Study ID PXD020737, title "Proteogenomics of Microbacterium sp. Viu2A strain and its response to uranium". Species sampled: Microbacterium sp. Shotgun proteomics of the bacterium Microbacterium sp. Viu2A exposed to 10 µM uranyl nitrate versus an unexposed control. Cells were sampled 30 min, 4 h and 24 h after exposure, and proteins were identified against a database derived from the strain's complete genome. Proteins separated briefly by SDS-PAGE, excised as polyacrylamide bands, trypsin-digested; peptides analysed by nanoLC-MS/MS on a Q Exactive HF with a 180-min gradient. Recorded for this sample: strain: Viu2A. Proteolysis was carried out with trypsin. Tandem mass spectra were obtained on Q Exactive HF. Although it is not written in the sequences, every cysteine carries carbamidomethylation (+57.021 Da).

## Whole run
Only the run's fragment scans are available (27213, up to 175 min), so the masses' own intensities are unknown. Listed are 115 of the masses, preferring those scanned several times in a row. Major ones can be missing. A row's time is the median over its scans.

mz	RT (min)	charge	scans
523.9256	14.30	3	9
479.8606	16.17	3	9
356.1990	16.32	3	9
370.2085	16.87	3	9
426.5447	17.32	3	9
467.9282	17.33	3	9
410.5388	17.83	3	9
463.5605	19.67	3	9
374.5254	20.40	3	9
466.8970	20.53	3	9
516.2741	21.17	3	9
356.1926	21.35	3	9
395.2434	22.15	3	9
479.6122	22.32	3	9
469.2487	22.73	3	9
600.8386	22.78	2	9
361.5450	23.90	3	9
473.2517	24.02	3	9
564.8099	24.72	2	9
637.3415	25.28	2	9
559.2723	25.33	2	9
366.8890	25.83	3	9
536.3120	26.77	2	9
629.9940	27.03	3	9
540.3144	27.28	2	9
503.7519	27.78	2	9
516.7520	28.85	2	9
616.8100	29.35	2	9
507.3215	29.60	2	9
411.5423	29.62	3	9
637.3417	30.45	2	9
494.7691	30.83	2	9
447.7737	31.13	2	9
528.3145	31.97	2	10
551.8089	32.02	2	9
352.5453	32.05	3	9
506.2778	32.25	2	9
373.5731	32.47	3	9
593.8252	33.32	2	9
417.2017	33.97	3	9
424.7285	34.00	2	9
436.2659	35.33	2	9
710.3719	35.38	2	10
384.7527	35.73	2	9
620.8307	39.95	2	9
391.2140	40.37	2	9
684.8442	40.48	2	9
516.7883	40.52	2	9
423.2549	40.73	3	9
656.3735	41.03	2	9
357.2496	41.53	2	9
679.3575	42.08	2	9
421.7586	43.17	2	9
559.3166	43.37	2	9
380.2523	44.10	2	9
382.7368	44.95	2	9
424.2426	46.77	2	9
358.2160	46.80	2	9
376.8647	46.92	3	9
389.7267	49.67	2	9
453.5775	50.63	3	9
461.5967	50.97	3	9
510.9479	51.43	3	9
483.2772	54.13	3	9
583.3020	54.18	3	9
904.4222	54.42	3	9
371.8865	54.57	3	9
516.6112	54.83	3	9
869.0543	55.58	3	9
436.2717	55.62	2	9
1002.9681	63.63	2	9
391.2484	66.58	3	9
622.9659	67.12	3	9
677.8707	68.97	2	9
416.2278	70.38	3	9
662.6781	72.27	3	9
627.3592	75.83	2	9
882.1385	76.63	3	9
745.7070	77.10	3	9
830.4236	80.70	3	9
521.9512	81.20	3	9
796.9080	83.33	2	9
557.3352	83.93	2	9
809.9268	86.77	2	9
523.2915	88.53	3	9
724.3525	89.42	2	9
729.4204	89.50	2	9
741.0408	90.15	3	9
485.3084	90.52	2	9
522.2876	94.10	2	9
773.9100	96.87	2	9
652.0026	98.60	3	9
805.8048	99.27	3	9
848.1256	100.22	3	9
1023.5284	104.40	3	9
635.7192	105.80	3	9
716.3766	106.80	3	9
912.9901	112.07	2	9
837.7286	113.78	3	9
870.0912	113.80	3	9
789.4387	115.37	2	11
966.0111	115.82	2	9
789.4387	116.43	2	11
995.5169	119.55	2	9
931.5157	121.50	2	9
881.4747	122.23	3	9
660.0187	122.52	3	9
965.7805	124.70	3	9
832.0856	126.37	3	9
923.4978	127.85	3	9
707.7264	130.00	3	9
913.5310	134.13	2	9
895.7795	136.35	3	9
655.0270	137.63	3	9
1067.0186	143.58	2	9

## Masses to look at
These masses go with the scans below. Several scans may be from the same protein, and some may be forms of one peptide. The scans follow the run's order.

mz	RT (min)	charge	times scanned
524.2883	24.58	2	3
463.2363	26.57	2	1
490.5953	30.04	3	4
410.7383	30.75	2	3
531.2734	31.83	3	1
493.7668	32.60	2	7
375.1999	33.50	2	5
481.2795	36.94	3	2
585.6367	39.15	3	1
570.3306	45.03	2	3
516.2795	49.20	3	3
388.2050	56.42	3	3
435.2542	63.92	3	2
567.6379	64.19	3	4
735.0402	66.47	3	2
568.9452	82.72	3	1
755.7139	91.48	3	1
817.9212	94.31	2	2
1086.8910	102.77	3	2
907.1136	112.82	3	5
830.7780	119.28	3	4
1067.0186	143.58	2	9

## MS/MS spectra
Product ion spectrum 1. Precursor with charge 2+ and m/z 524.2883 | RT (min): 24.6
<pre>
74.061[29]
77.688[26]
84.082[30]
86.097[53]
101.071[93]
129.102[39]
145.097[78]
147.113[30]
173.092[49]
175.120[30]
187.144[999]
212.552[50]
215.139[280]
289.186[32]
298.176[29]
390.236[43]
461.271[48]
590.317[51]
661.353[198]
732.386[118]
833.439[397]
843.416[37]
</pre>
Assignments:
mz,ion
147.113,y1+
289.186,y3+
390.236,y4+
461.271,y5+
590.317,y6+
661.353,y7+
732.386,y8+
833.439,y9+
215.139,b2+
129.102,y1-H2O+
298.176,b3-H2O+
74.061,a1+
187.144,a2+
145.097,internal TA-CO
173.092,internal TA
84.082,K-NH3 immonium
86.097,L/I immonium
Suggested sequence: TLTAAEATAAK
Confidence: 0.99
Runners-up: none close
From: Phenylalanine--tRNA ligase beta subunit (pheT, A0AAD3X3G0, Microbacterium maritypicum)

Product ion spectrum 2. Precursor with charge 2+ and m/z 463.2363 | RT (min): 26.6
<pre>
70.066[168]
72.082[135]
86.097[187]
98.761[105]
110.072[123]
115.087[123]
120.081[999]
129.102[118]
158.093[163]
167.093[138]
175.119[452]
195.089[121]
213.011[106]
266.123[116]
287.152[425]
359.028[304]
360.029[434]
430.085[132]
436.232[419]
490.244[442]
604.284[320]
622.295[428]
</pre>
Assignments:
mz,ion
175.119,y1+
436.232,y3+
622.295,y5+
490.244,b4+
604.284,b5+
158.093,y1-NH3+
287.152,b2-NH3+
120.081,F immonium
Suggested sequence: FRADNFR
Confidence: 0.98
Runners-up: none close
From: Iron siderophore-binding protein (MLI01_24830, A0A4Y4B727, Microbacterium maritypicum)

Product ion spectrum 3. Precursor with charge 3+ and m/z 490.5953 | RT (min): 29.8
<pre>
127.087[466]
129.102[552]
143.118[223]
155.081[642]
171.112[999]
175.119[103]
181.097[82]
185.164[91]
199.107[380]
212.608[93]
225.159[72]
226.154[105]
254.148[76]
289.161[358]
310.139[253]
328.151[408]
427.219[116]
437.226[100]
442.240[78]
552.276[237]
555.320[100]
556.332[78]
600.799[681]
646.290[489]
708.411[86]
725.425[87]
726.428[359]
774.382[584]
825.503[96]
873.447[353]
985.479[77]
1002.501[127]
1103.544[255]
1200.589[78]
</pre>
Assignments:
mz,ion
175.119,y1+
289.161,y2+
646.290,y5+
774.382,y6+
873.447,y7+
437.226,y7++
1002.501,y8+
1103.544,y9+
552.276,y9++
1200.589,y10+
600.799,y10++
171.112,b2+
985.479,y8-NH3+
143.118,a2+
181.097,internal PT-H2O
199.107,internal PT
310.139,internal PTE-H2O
328.151,internal PTE
427.219,internal VPTE
Suggested sequence: IGVPTEVKNNENR
Confidence: 0.99
Runners-up: none close
From: Alanine dehydrogenase (ald, A0AAJ5V9D9, Microbacterium maritypicum)
Apparently also in the isolation window: GPVGLIGHTK, charge 2, m/z 489.79; its peaks: b2+ 155.081, b3+ 254.148, y4+ 442.240, y5+ 555.320, y7+ 725.425

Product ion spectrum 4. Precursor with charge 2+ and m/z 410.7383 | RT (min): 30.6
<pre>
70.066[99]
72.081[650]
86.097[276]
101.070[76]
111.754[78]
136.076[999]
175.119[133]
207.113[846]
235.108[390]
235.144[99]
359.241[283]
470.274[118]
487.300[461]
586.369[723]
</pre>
Assignments:
mz,ion
175.119,y1+
359.241,y3+
487.300,y4+
586.369,y5+
235.108,b2+
470.274,y4-NH3+
207.113,a2+
72.081,V immonium
86.097,L/I immonium
101.070,Q immonium
136.076,Y immonium
Suggested sequence: AYVQAIR
Confidence: 0.98
Runners-up: none close
From: Aspartyl/glutamyl-tRNA(Asn/Gln) amidotransferase subunit B (gatB, A0A4Y4B2E5, Microbacterium maritypicum)

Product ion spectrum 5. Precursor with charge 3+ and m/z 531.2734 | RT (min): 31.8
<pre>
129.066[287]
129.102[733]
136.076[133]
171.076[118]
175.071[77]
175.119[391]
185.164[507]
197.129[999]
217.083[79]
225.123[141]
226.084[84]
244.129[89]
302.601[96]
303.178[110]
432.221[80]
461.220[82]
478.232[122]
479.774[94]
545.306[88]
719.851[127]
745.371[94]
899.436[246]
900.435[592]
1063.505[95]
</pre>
Assignments: none
Suggested sequence: unidentified

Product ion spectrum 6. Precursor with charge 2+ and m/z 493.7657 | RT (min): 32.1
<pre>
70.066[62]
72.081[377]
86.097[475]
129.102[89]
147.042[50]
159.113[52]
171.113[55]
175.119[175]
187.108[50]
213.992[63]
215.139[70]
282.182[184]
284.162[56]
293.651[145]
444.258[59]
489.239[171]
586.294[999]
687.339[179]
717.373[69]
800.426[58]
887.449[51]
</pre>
Assignments:
mz,ion
175.119,y1+
489.239,y5+
586.294,y6+
293.651,y6++
687.339,y7+
800.426,y8+
887.449,y9+
187.108,b2+
282.182,b3-H2O+
159.113,a2+
215.139,internal LT
70.066,P immonium
72.081,V immonium
86.097,L/I immonium
Suggested sequence: VSLTPAGADR
Confidence: 0.99
Runners-up: none close
From: Alanine dehydrogenase (ald, A0AAJ5V9D9, Microbacterium maritypicum)

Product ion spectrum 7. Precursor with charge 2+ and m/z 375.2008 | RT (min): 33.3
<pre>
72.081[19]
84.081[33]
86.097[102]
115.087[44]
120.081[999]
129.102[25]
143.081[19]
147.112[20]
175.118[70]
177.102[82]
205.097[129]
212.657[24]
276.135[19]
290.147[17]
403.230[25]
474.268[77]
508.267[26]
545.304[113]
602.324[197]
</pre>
Assignments:
mz,ion
290.147,y2+
403.230,y3+
474.268,y4+
545.304,y5+
602.324,y6+
205.097,b2+
276.135,b3+
177.102,a2+
115.087,internal AA-CO
143.081,internal AA
86.097,L/I immonium
120.081,F immonium
Suggested sequence: FGAALRD
Confidence: 0.85
Runners-up: FGAAIRD (0.15)
From: Phenylalanine--tRNA ligase beta subunit (pheT, A0AAD3X3G0, Microbacterium maritypicum)

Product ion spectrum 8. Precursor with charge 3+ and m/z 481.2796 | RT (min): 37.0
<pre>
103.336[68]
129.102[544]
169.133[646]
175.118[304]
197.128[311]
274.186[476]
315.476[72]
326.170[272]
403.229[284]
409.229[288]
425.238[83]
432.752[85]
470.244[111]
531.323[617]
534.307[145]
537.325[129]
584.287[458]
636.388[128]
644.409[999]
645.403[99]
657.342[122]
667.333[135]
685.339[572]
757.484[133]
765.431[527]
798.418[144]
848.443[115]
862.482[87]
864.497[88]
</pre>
Assignments:
mz,ion
175.118,y1+
274.186,y2+
403.229,y3+
531.323,y4+
644.409,y5+
757.484,y6+
470.244,b4+
584.287,b5+
685.339,b6+
798.418,b7+
657.342,a6+
Suggested sequence: RNQANTILKEVR
Confidence: 0.99
Runners-up: none close
From: Translation initiation factor IF-3 (infC, A0AAD3X251, Microbacterium maritypicum)

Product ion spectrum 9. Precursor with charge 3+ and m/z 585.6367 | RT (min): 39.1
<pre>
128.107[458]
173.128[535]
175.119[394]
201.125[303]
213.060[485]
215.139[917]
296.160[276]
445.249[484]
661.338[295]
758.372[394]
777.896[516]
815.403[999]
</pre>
Assignments:
mz,ion
175.119,y1+
445.249,y4+
661.338,y6+
758.372,y7+
815.403,y8+
777.896,y14++
201.125,b2+
173.128,a2+
Suggested sequence: VTFADRHIGPTDAAQR
Confidence: 0.90
Runners-up: none close
From: Glycine dehydrogenase (decarboxylating) (gcvP, A0AAJ5SK22, Microbacterium maritypicum)

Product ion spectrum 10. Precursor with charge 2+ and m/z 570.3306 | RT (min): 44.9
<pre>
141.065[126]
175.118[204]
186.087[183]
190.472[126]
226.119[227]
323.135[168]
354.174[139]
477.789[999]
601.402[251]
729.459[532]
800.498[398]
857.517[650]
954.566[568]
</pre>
Assignments:
mz,ion
175.118,y1+
601.402,y5+
729.459,y6+
800.498,y7+
857.517,y8+
954.566,y9+
477.789,y9++
186.087,b2+
323.135,b4-NH3+
226.119,internal PGA
354.174,internal PGAQ
Suggested sequence: ANPGAQTLIVR
Confidence: 0.99
Runners-up: none close
From: Glycosyl transferase (F6W70_07770, A0AAD4A058, Microbacterium maritypicum)

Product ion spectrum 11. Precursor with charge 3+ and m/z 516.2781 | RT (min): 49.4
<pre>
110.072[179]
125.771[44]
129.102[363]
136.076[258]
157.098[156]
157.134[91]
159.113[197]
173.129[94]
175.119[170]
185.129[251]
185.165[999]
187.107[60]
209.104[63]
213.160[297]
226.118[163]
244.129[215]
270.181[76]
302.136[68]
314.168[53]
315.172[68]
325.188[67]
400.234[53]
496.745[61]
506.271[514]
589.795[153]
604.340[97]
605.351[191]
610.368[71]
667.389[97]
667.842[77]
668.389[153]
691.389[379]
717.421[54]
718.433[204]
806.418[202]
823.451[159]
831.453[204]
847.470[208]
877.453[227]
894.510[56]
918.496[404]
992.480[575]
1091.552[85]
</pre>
Assignments:
mz,ion
175.119,y1+
506.271,y4+
691.389,y6+
806.418,y7+
877.453,y8+
992.480,y9+
496.745,y9++
1091.552,y10+
589.795,y11++
667.842,y13++
213.160,b2+
270.181,b3+
185.165,a2+
129.102,internal VG-CO
157.098,internal VG
159.113,internal VS-CO
187.107,internal VS
226.118,internal GVS-H2O
244.129,internal GVS
302.136,internal SVD
136.076,Y immonium
Suggested sequence: LVGVSVDADGKPAYR
Confidence: 0.99
Runners-up: none close
From: Glycine dehydrogenase (decarboxylating) (gcvP, A0AAJ5SK22, Microbacterium maritypicum)

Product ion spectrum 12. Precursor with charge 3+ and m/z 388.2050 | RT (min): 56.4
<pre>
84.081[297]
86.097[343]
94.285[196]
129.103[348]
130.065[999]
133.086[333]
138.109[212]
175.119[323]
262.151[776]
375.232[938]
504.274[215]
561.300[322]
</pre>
Assignments:
mz,ion
175.119,y1+
262.151,y2+
375.232,y3+
504.274,y4+
561.300,y5+
84.081,K-NH3 immonium
86.097,L/I immonium
Suggested sequence: KWWTGEISR
Confidence: 0.99
Runners-up: none close
From: Aspartyl/glutamyl-tRNA(Asn/Gln) amidotransferase subunit B (gatB, A0A4Y4B2E5, Microbacterium maritypicum)

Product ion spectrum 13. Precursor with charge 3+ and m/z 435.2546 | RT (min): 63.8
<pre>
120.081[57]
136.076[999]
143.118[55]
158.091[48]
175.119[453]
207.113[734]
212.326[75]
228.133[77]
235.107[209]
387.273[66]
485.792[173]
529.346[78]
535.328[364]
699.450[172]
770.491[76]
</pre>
Assignments:
mz,ion
175.119,y1+
387.273,y3+
485.792,y8++
535.328,y9++
235.107,b2+
158.091,y1-NH3+
207.113,a2+
228.133,internal VQ
136.076,Y immonium
Suggested sequence: AYVQAIRDIVR
Confidence: 0.90
Runners-up: none close
From: Aspartyl/glutamyl-tRNA(Asn/Gln) amidotransferase subunit B (gatB, A0A4Y4B2E5, Microbacterium maritypicum)

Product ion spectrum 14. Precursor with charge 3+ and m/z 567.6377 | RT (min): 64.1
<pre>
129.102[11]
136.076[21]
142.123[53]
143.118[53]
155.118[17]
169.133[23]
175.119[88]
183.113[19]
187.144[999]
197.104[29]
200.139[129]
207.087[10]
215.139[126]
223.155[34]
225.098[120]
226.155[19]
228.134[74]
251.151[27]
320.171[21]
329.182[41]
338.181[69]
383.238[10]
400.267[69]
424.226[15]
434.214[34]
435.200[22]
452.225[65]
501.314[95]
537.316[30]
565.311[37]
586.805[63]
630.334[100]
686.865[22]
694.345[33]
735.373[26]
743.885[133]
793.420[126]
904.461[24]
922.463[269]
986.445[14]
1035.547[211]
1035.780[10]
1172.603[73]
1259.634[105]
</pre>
Assignments:
mz,ion
175.119,y1+
400.267,y3+
501.314,y4+
793.420,y6+
922.463,y7+
1035.547,y8+
1172.603,y9+
586.805,y9++
1259.634,y10+
686.865,y11++
743.885,y12++
215.139,b2+
329.182,b3+
383.238,y3-NH3+
904.461,y7-H2O+
735.373,y12-NH3++
187.144,a2+
197.104,internal SH-CO
200.139,internal IN-CO
207.087,internal SH-H2O
223.155,internal HI-CO
225.098,internal SH
226.155,internal PK
228.134,internal IN
251.151,internal HI
320.171,internal ISH-H2O
338.181,internal ISH
452.225,internal NISH
136.076,Y immonium
Suggested sequence: TINISHIEYETPKR
Confidence: 0.99
Runners-up: none close
From: Elongation factor Tu (tuf, A0ACD4B3X4, Microbacterium maritypicum)

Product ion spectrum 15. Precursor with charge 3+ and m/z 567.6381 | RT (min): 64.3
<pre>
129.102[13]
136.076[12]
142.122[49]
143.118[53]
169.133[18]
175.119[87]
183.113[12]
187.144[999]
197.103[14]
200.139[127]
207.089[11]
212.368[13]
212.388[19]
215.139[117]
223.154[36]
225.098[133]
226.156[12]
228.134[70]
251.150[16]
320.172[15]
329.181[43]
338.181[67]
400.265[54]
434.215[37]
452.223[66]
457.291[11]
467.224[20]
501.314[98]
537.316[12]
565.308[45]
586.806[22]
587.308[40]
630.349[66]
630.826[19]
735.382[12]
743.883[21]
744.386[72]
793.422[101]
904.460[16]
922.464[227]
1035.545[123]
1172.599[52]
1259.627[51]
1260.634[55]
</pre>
Same precursor as scan 14 and at about the same time. The peaks in common include that scan's y4+, y6+, y7+, y8+, y9+, y9++, y10+ and y12++.
Assignments:
mz,ion
175.119,y1+
400.265,y3+
501.314,y4+
630.349,y5+
793.422,y6+
922.464,y7+
1035.545,y8+
1172.599,y9+
586.806,y9++
1259.627,y10+
743.883,y12++
215.139,b2+
329.181,b3+
904.460,y7-H2O+
187.144,a2+
197.103,internal SH-CO
200.139,internal IN-CO
207.089,internal SH-H2O
223.154,internal HI-CO
225.098,internal SH
226.156,internal PK
228.134,internal IN
251.150,internal HI
320.172,internal ISH-H2O
338.181,internal ISH
452.223,internal NISH
467.224,internal SHIE
136.076,Y immonium
1260.634,y10+ iso1
Suggested sequence: TINISHIEYETPKR
Confidence: 0.99
Runners-up: none close
From: Elongation factor Tu (tuf, A0ACD4B3X4, Microbacterium maritypicum)

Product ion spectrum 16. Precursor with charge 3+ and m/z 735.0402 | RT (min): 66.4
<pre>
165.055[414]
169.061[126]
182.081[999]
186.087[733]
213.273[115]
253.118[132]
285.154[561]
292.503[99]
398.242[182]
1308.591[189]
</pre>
Assignments:
mz,ion
182.081,y1+
253.118,y2+
186.087,b2+
285.154,b3+
398.242,b4+
169.061,b2-NH3+
Suggested sequence: GQVIVKPGSVTPHTDFEGTAY
Confidence: 0.90
Runners-up: none close
From: Elongation factor Tu (tuf, A0ACD4B3X4, Microbacterium maritypicum)

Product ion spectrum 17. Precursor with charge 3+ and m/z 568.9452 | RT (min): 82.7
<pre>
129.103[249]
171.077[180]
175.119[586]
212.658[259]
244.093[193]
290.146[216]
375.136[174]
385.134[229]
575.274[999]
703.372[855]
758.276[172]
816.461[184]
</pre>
Assignments:
mz,ion
175.119,y1+
290.146,y2+
575.274,y5+
703.372,y6+
816.461,y7+
385.134,b4-NH3+
758.276,b7-H2O+
244.093,internal DQ
375.136,internal MDQ
Suggested sequence: QSDAMDQLIKGVEDR
Confidence: 0.90
Runners-up: none close
From: Iron siderophore-binding protein (MLI01_24830, A0A4Y4B727, Microbacterium maritypicum)

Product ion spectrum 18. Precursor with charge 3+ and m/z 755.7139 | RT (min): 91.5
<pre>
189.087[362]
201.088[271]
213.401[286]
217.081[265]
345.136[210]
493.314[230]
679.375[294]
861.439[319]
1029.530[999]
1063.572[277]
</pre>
Assignments:
mz,ion
493.314,y4+
679.375,y6+
1063.572,y10+
217.081,b2+
345.136,b3+
189.087,a2+
201.088,internal AE
Suggested sequence: SEQAEDISDKVLDGVADFAKK
Confidence: 0.90
Runners-up: none close
From: Antitoxin (MLI01_03620, A0A4Y4B5B5, Microbacterium maritypicum)

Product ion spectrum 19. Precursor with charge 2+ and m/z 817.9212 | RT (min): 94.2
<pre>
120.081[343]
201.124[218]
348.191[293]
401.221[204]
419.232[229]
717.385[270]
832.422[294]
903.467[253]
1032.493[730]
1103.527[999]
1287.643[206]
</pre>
Assignments:
mz,ion
717.385,y7+
832.422,y8+
903.467,y9+
1032.493,y10+
1103.527,y11+
1287.643,y13+
201.124,b2+
348.191,b3+
419.232,b4+
401.221,b4-H2O+
120.081,F immonium
Suggested sequence: SLFALAEADTGPSLSR
Confidence: 0.99
Runners-up: none close
From: Iron-containing redox enzyme family protein (MLI01_27830, A0A4Y4B7X9, Microbacterium maritypicum)

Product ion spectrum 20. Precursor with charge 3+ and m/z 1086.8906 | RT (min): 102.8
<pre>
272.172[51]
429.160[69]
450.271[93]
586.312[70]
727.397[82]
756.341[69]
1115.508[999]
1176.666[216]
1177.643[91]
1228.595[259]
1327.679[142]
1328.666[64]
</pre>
Assignments:
mz,ion
272.172,y2+
586.312,y4+
1115.508,y9+
1228.595,y10+
1327.679,y11+
727.397,b7+
1176.666,b12+
1328.666,b26-NH3++
429.160,internal PTDD
450.271,internal PPAAI
Suggested sequence: TKLPDTAPPAAIPTDDVEVVLPESTDQWPR
Confidence: 0.60
Runners-up: none close
From: a variant or close relative of Glycosyl transferase (F6W70_07770, A0AAD4A058, Microbacterium maritypicum), if the peptide is right

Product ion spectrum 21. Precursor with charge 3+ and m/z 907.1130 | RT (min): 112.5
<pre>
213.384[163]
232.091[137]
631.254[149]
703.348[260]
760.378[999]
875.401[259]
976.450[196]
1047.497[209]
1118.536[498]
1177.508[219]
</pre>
Assignments:
mz,ion
703.348,y6+
760.378,y7+
875.401,y8+
976.450,y9+
1047.497,y10+
1118.536,y11+
1177.508,b12+
Suggested sequence: NMITGAAQM[Oxidation]DGAILVVAATDGPMAQTR
Confidence: 0.45
Runners-up: NM[Oxidation]ITGAAQMDGAILVVAATDGPMAQTR (0.45)
From: Elongation factor Tu (tuf, A0ACD4B3X4, Microbacterium maritypicum)

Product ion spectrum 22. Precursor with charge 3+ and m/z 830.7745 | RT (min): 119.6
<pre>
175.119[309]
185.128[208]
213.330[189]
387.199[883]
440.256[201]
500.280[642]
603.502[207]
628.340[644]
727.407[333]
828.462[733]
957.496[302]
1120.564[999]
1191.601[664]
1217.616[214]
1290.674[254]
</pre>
Assignments:
mz,ion
175.119,y1+
387.199,y3+
500.280,y4+
628.340,y5+
727.407,y6+
828.462,y7+
957.496,y8+
1120.564,y9+
1191.601,y10+
1290.674,y11+
185.128,b2+
440.256,b5-H2O+
Suggested sequence: ALTTALVEAGTTAVAYETVQLPDR
Confidence: 0.90
Runners-up: none close
From: Alanine dehydrogenase (ald, A0AAJ5V9D9, Microbacterium maritypicum)

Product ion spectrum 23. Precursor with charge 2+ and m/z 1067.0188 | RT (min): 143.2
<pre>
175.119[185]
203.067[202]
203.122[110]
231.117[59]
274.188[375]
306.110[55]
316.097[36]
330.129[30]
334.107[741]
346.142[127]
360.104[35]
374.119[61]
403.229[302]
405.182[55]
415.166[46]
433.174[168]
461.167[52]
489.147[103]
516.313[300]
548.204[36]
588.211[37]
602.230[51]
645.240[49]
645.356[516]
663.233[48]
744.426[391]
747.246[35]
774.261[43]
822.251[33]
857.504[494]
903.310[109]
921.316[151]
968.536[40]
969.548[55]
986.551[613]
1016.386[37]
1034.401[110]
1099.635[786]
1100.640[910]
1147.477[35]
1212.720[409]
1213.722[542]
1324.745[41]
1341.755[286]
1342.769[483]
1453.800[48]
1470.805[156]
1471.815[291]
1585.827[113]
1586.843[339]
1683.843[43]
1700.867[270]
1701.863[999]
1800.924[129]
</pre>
Assignments:
mz,ion
175.119,y1+
274.188,y2+
403.229,y3+
516.313,y4+
645.356,y5+
744.426,y6+
857.504,y7+
986.551,y8+
1099.635,y9+
1212.720,y10+
1341.755,y11+
1470.805,y12+
1585.827,y13+
1700.867,y14+
203.067,b2+
334.107,b3+
433.174,b4+
548.204,b5+
663.233,b6+
921.316,b8+
1034.401,b9+
1147.477,b10+
968.536,y8-H2O+
1324.745,y11-NH3+
1683.843,y14-NH3+
316.097,b3-H2O+
415.166,b4-H2O+
774.261,b7-H2O+
903.310,b8-H2O+
1016.386,b9-H2O+
306.110,a3+
405.182,a4+
203.122,internal MV-CO
231.117,internal MV
330.129,internal VDD
346.142,internal DMV
360.104,internal DDE
374.119,internal DEE
461.167,internal DMVD
489.147,internal DDEE
1100.640,y9+ iso1
1213.722,y10+ iso1
Suggested sequence: SDMVDDEEILELVELEVR
Confidence: 0.99
Runners-up: none close
From: Elongation factor Tu (tuf, A0ACD4B3X4, Microbacterium maritypicum)

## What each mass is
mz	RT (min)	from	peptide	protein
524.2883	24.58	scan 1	TLTAAEATAAK	pheT
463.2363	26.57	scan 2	FRADNFR	Iron siderophore-binding protein (A0A4Y4B727)
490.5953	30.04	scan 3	IGVPTEVKNNENR	ald
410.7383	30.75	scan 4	AYVQAIR	gatB
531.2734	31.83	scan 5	unassigned	-
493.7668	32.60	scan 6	VSLTPAGADR	ald
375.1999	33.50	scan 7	FGAALRD	pheT
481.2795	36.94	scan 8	RNQANTILKEVR	infC
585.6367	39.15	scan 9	VTFADRHIGPTDAAQR	gcvP
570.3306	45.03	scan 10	ANPGAQTLIVR	Glycosyl transferase (A0AAD4A058)
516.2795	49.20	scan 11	LVGVSVDADGKPAYR	gcvP
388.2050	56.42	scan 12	KWWTGEISR	gatB
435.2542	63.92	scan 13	AYVQAIRDIVR	gatB
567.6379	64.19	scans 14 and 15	TINISHIEYETPKR	tuf
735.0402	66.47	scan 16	GQVIVKPGSVTPHTDFEGTAY	tuf
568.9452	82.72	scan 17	QSDAMDQLIKGVEDR	Iron siderophore-binding protein (A0A4Y4B727)
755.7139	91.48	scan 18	SEQAEDISDKVLDGVADFAKK	Antitoxin (A0A4Y4B5B5)
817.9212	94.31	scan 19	SLFALAEADTGPSLSR	Iron-containing redox enzyme family protein (A0A4Y4B7X9)
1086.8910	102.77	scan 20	TKLPDTAPPAAIPTDDVEVVLPESTDQWPR (uncertain)	a variant or close relative of Glycosyl transferase (A0AAD4A058), if the peptide is right
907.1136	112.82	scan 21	NMITGAAQM[Oxidation]DGAILVVAATDGPMAQTR (site uncertain)	tuf
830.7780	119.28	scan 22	ALTTALVEAGTTAVAYETVQLPDR	ald
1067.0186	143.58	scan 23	SDMVDDEEILELVELEVR	tuf

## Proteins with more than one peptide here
- Scans 1 and 7: 2 peptides of Phenylalanine--tRNA ligase beta subunit (pheT, A0AAD3X3G0, Microbacterium maritypicum). These scans cover residues 809-819 and 830-836 of its 836 residues.
- Scans 2 and 17: 2 peptides of Iron siderophore-binding protein (MLI01_24830, A0A4Y4B727, Microbacterium maritypicum). These scans cover residues 171-185 and 205-211 of its 318 residues.
- Scans 3, 6 and 22: 3 peptides of Alanine dehydrogenase (ald, A0AAJ5V9D9, Microbacterium maritypicum). These scans cover residues 3-25 and 102-125 of its 364 residues.
- Scans 4, 12 and 13: 3 peptides of Aspartyl/glutamyl-tRNA(Asn/Gln) amidotransferase subunit B (gatB, A0A4Y4B2E5, Microbacterium maritypicum). These scans cover residues 197-207 and 373-381 of its 504 residues.
- Scans 9 and 11: 2 peptides of Glycine dehydrogenase (decarboxylating) (gcvP, A0AAJ5SK22, Microbacterium maritypicum). These scans cover residues 20-35 and 325-339 of its 985 residues.
- Scans 14, 15, 16, 21 and 23: 4 peptides of Elongation factor Tu (tuf, A0ACD4B3X4, Microbacterium maritypicum). These scans cover residues 65-78, 94-120, 141-158 and 292-312 of its 396 residues.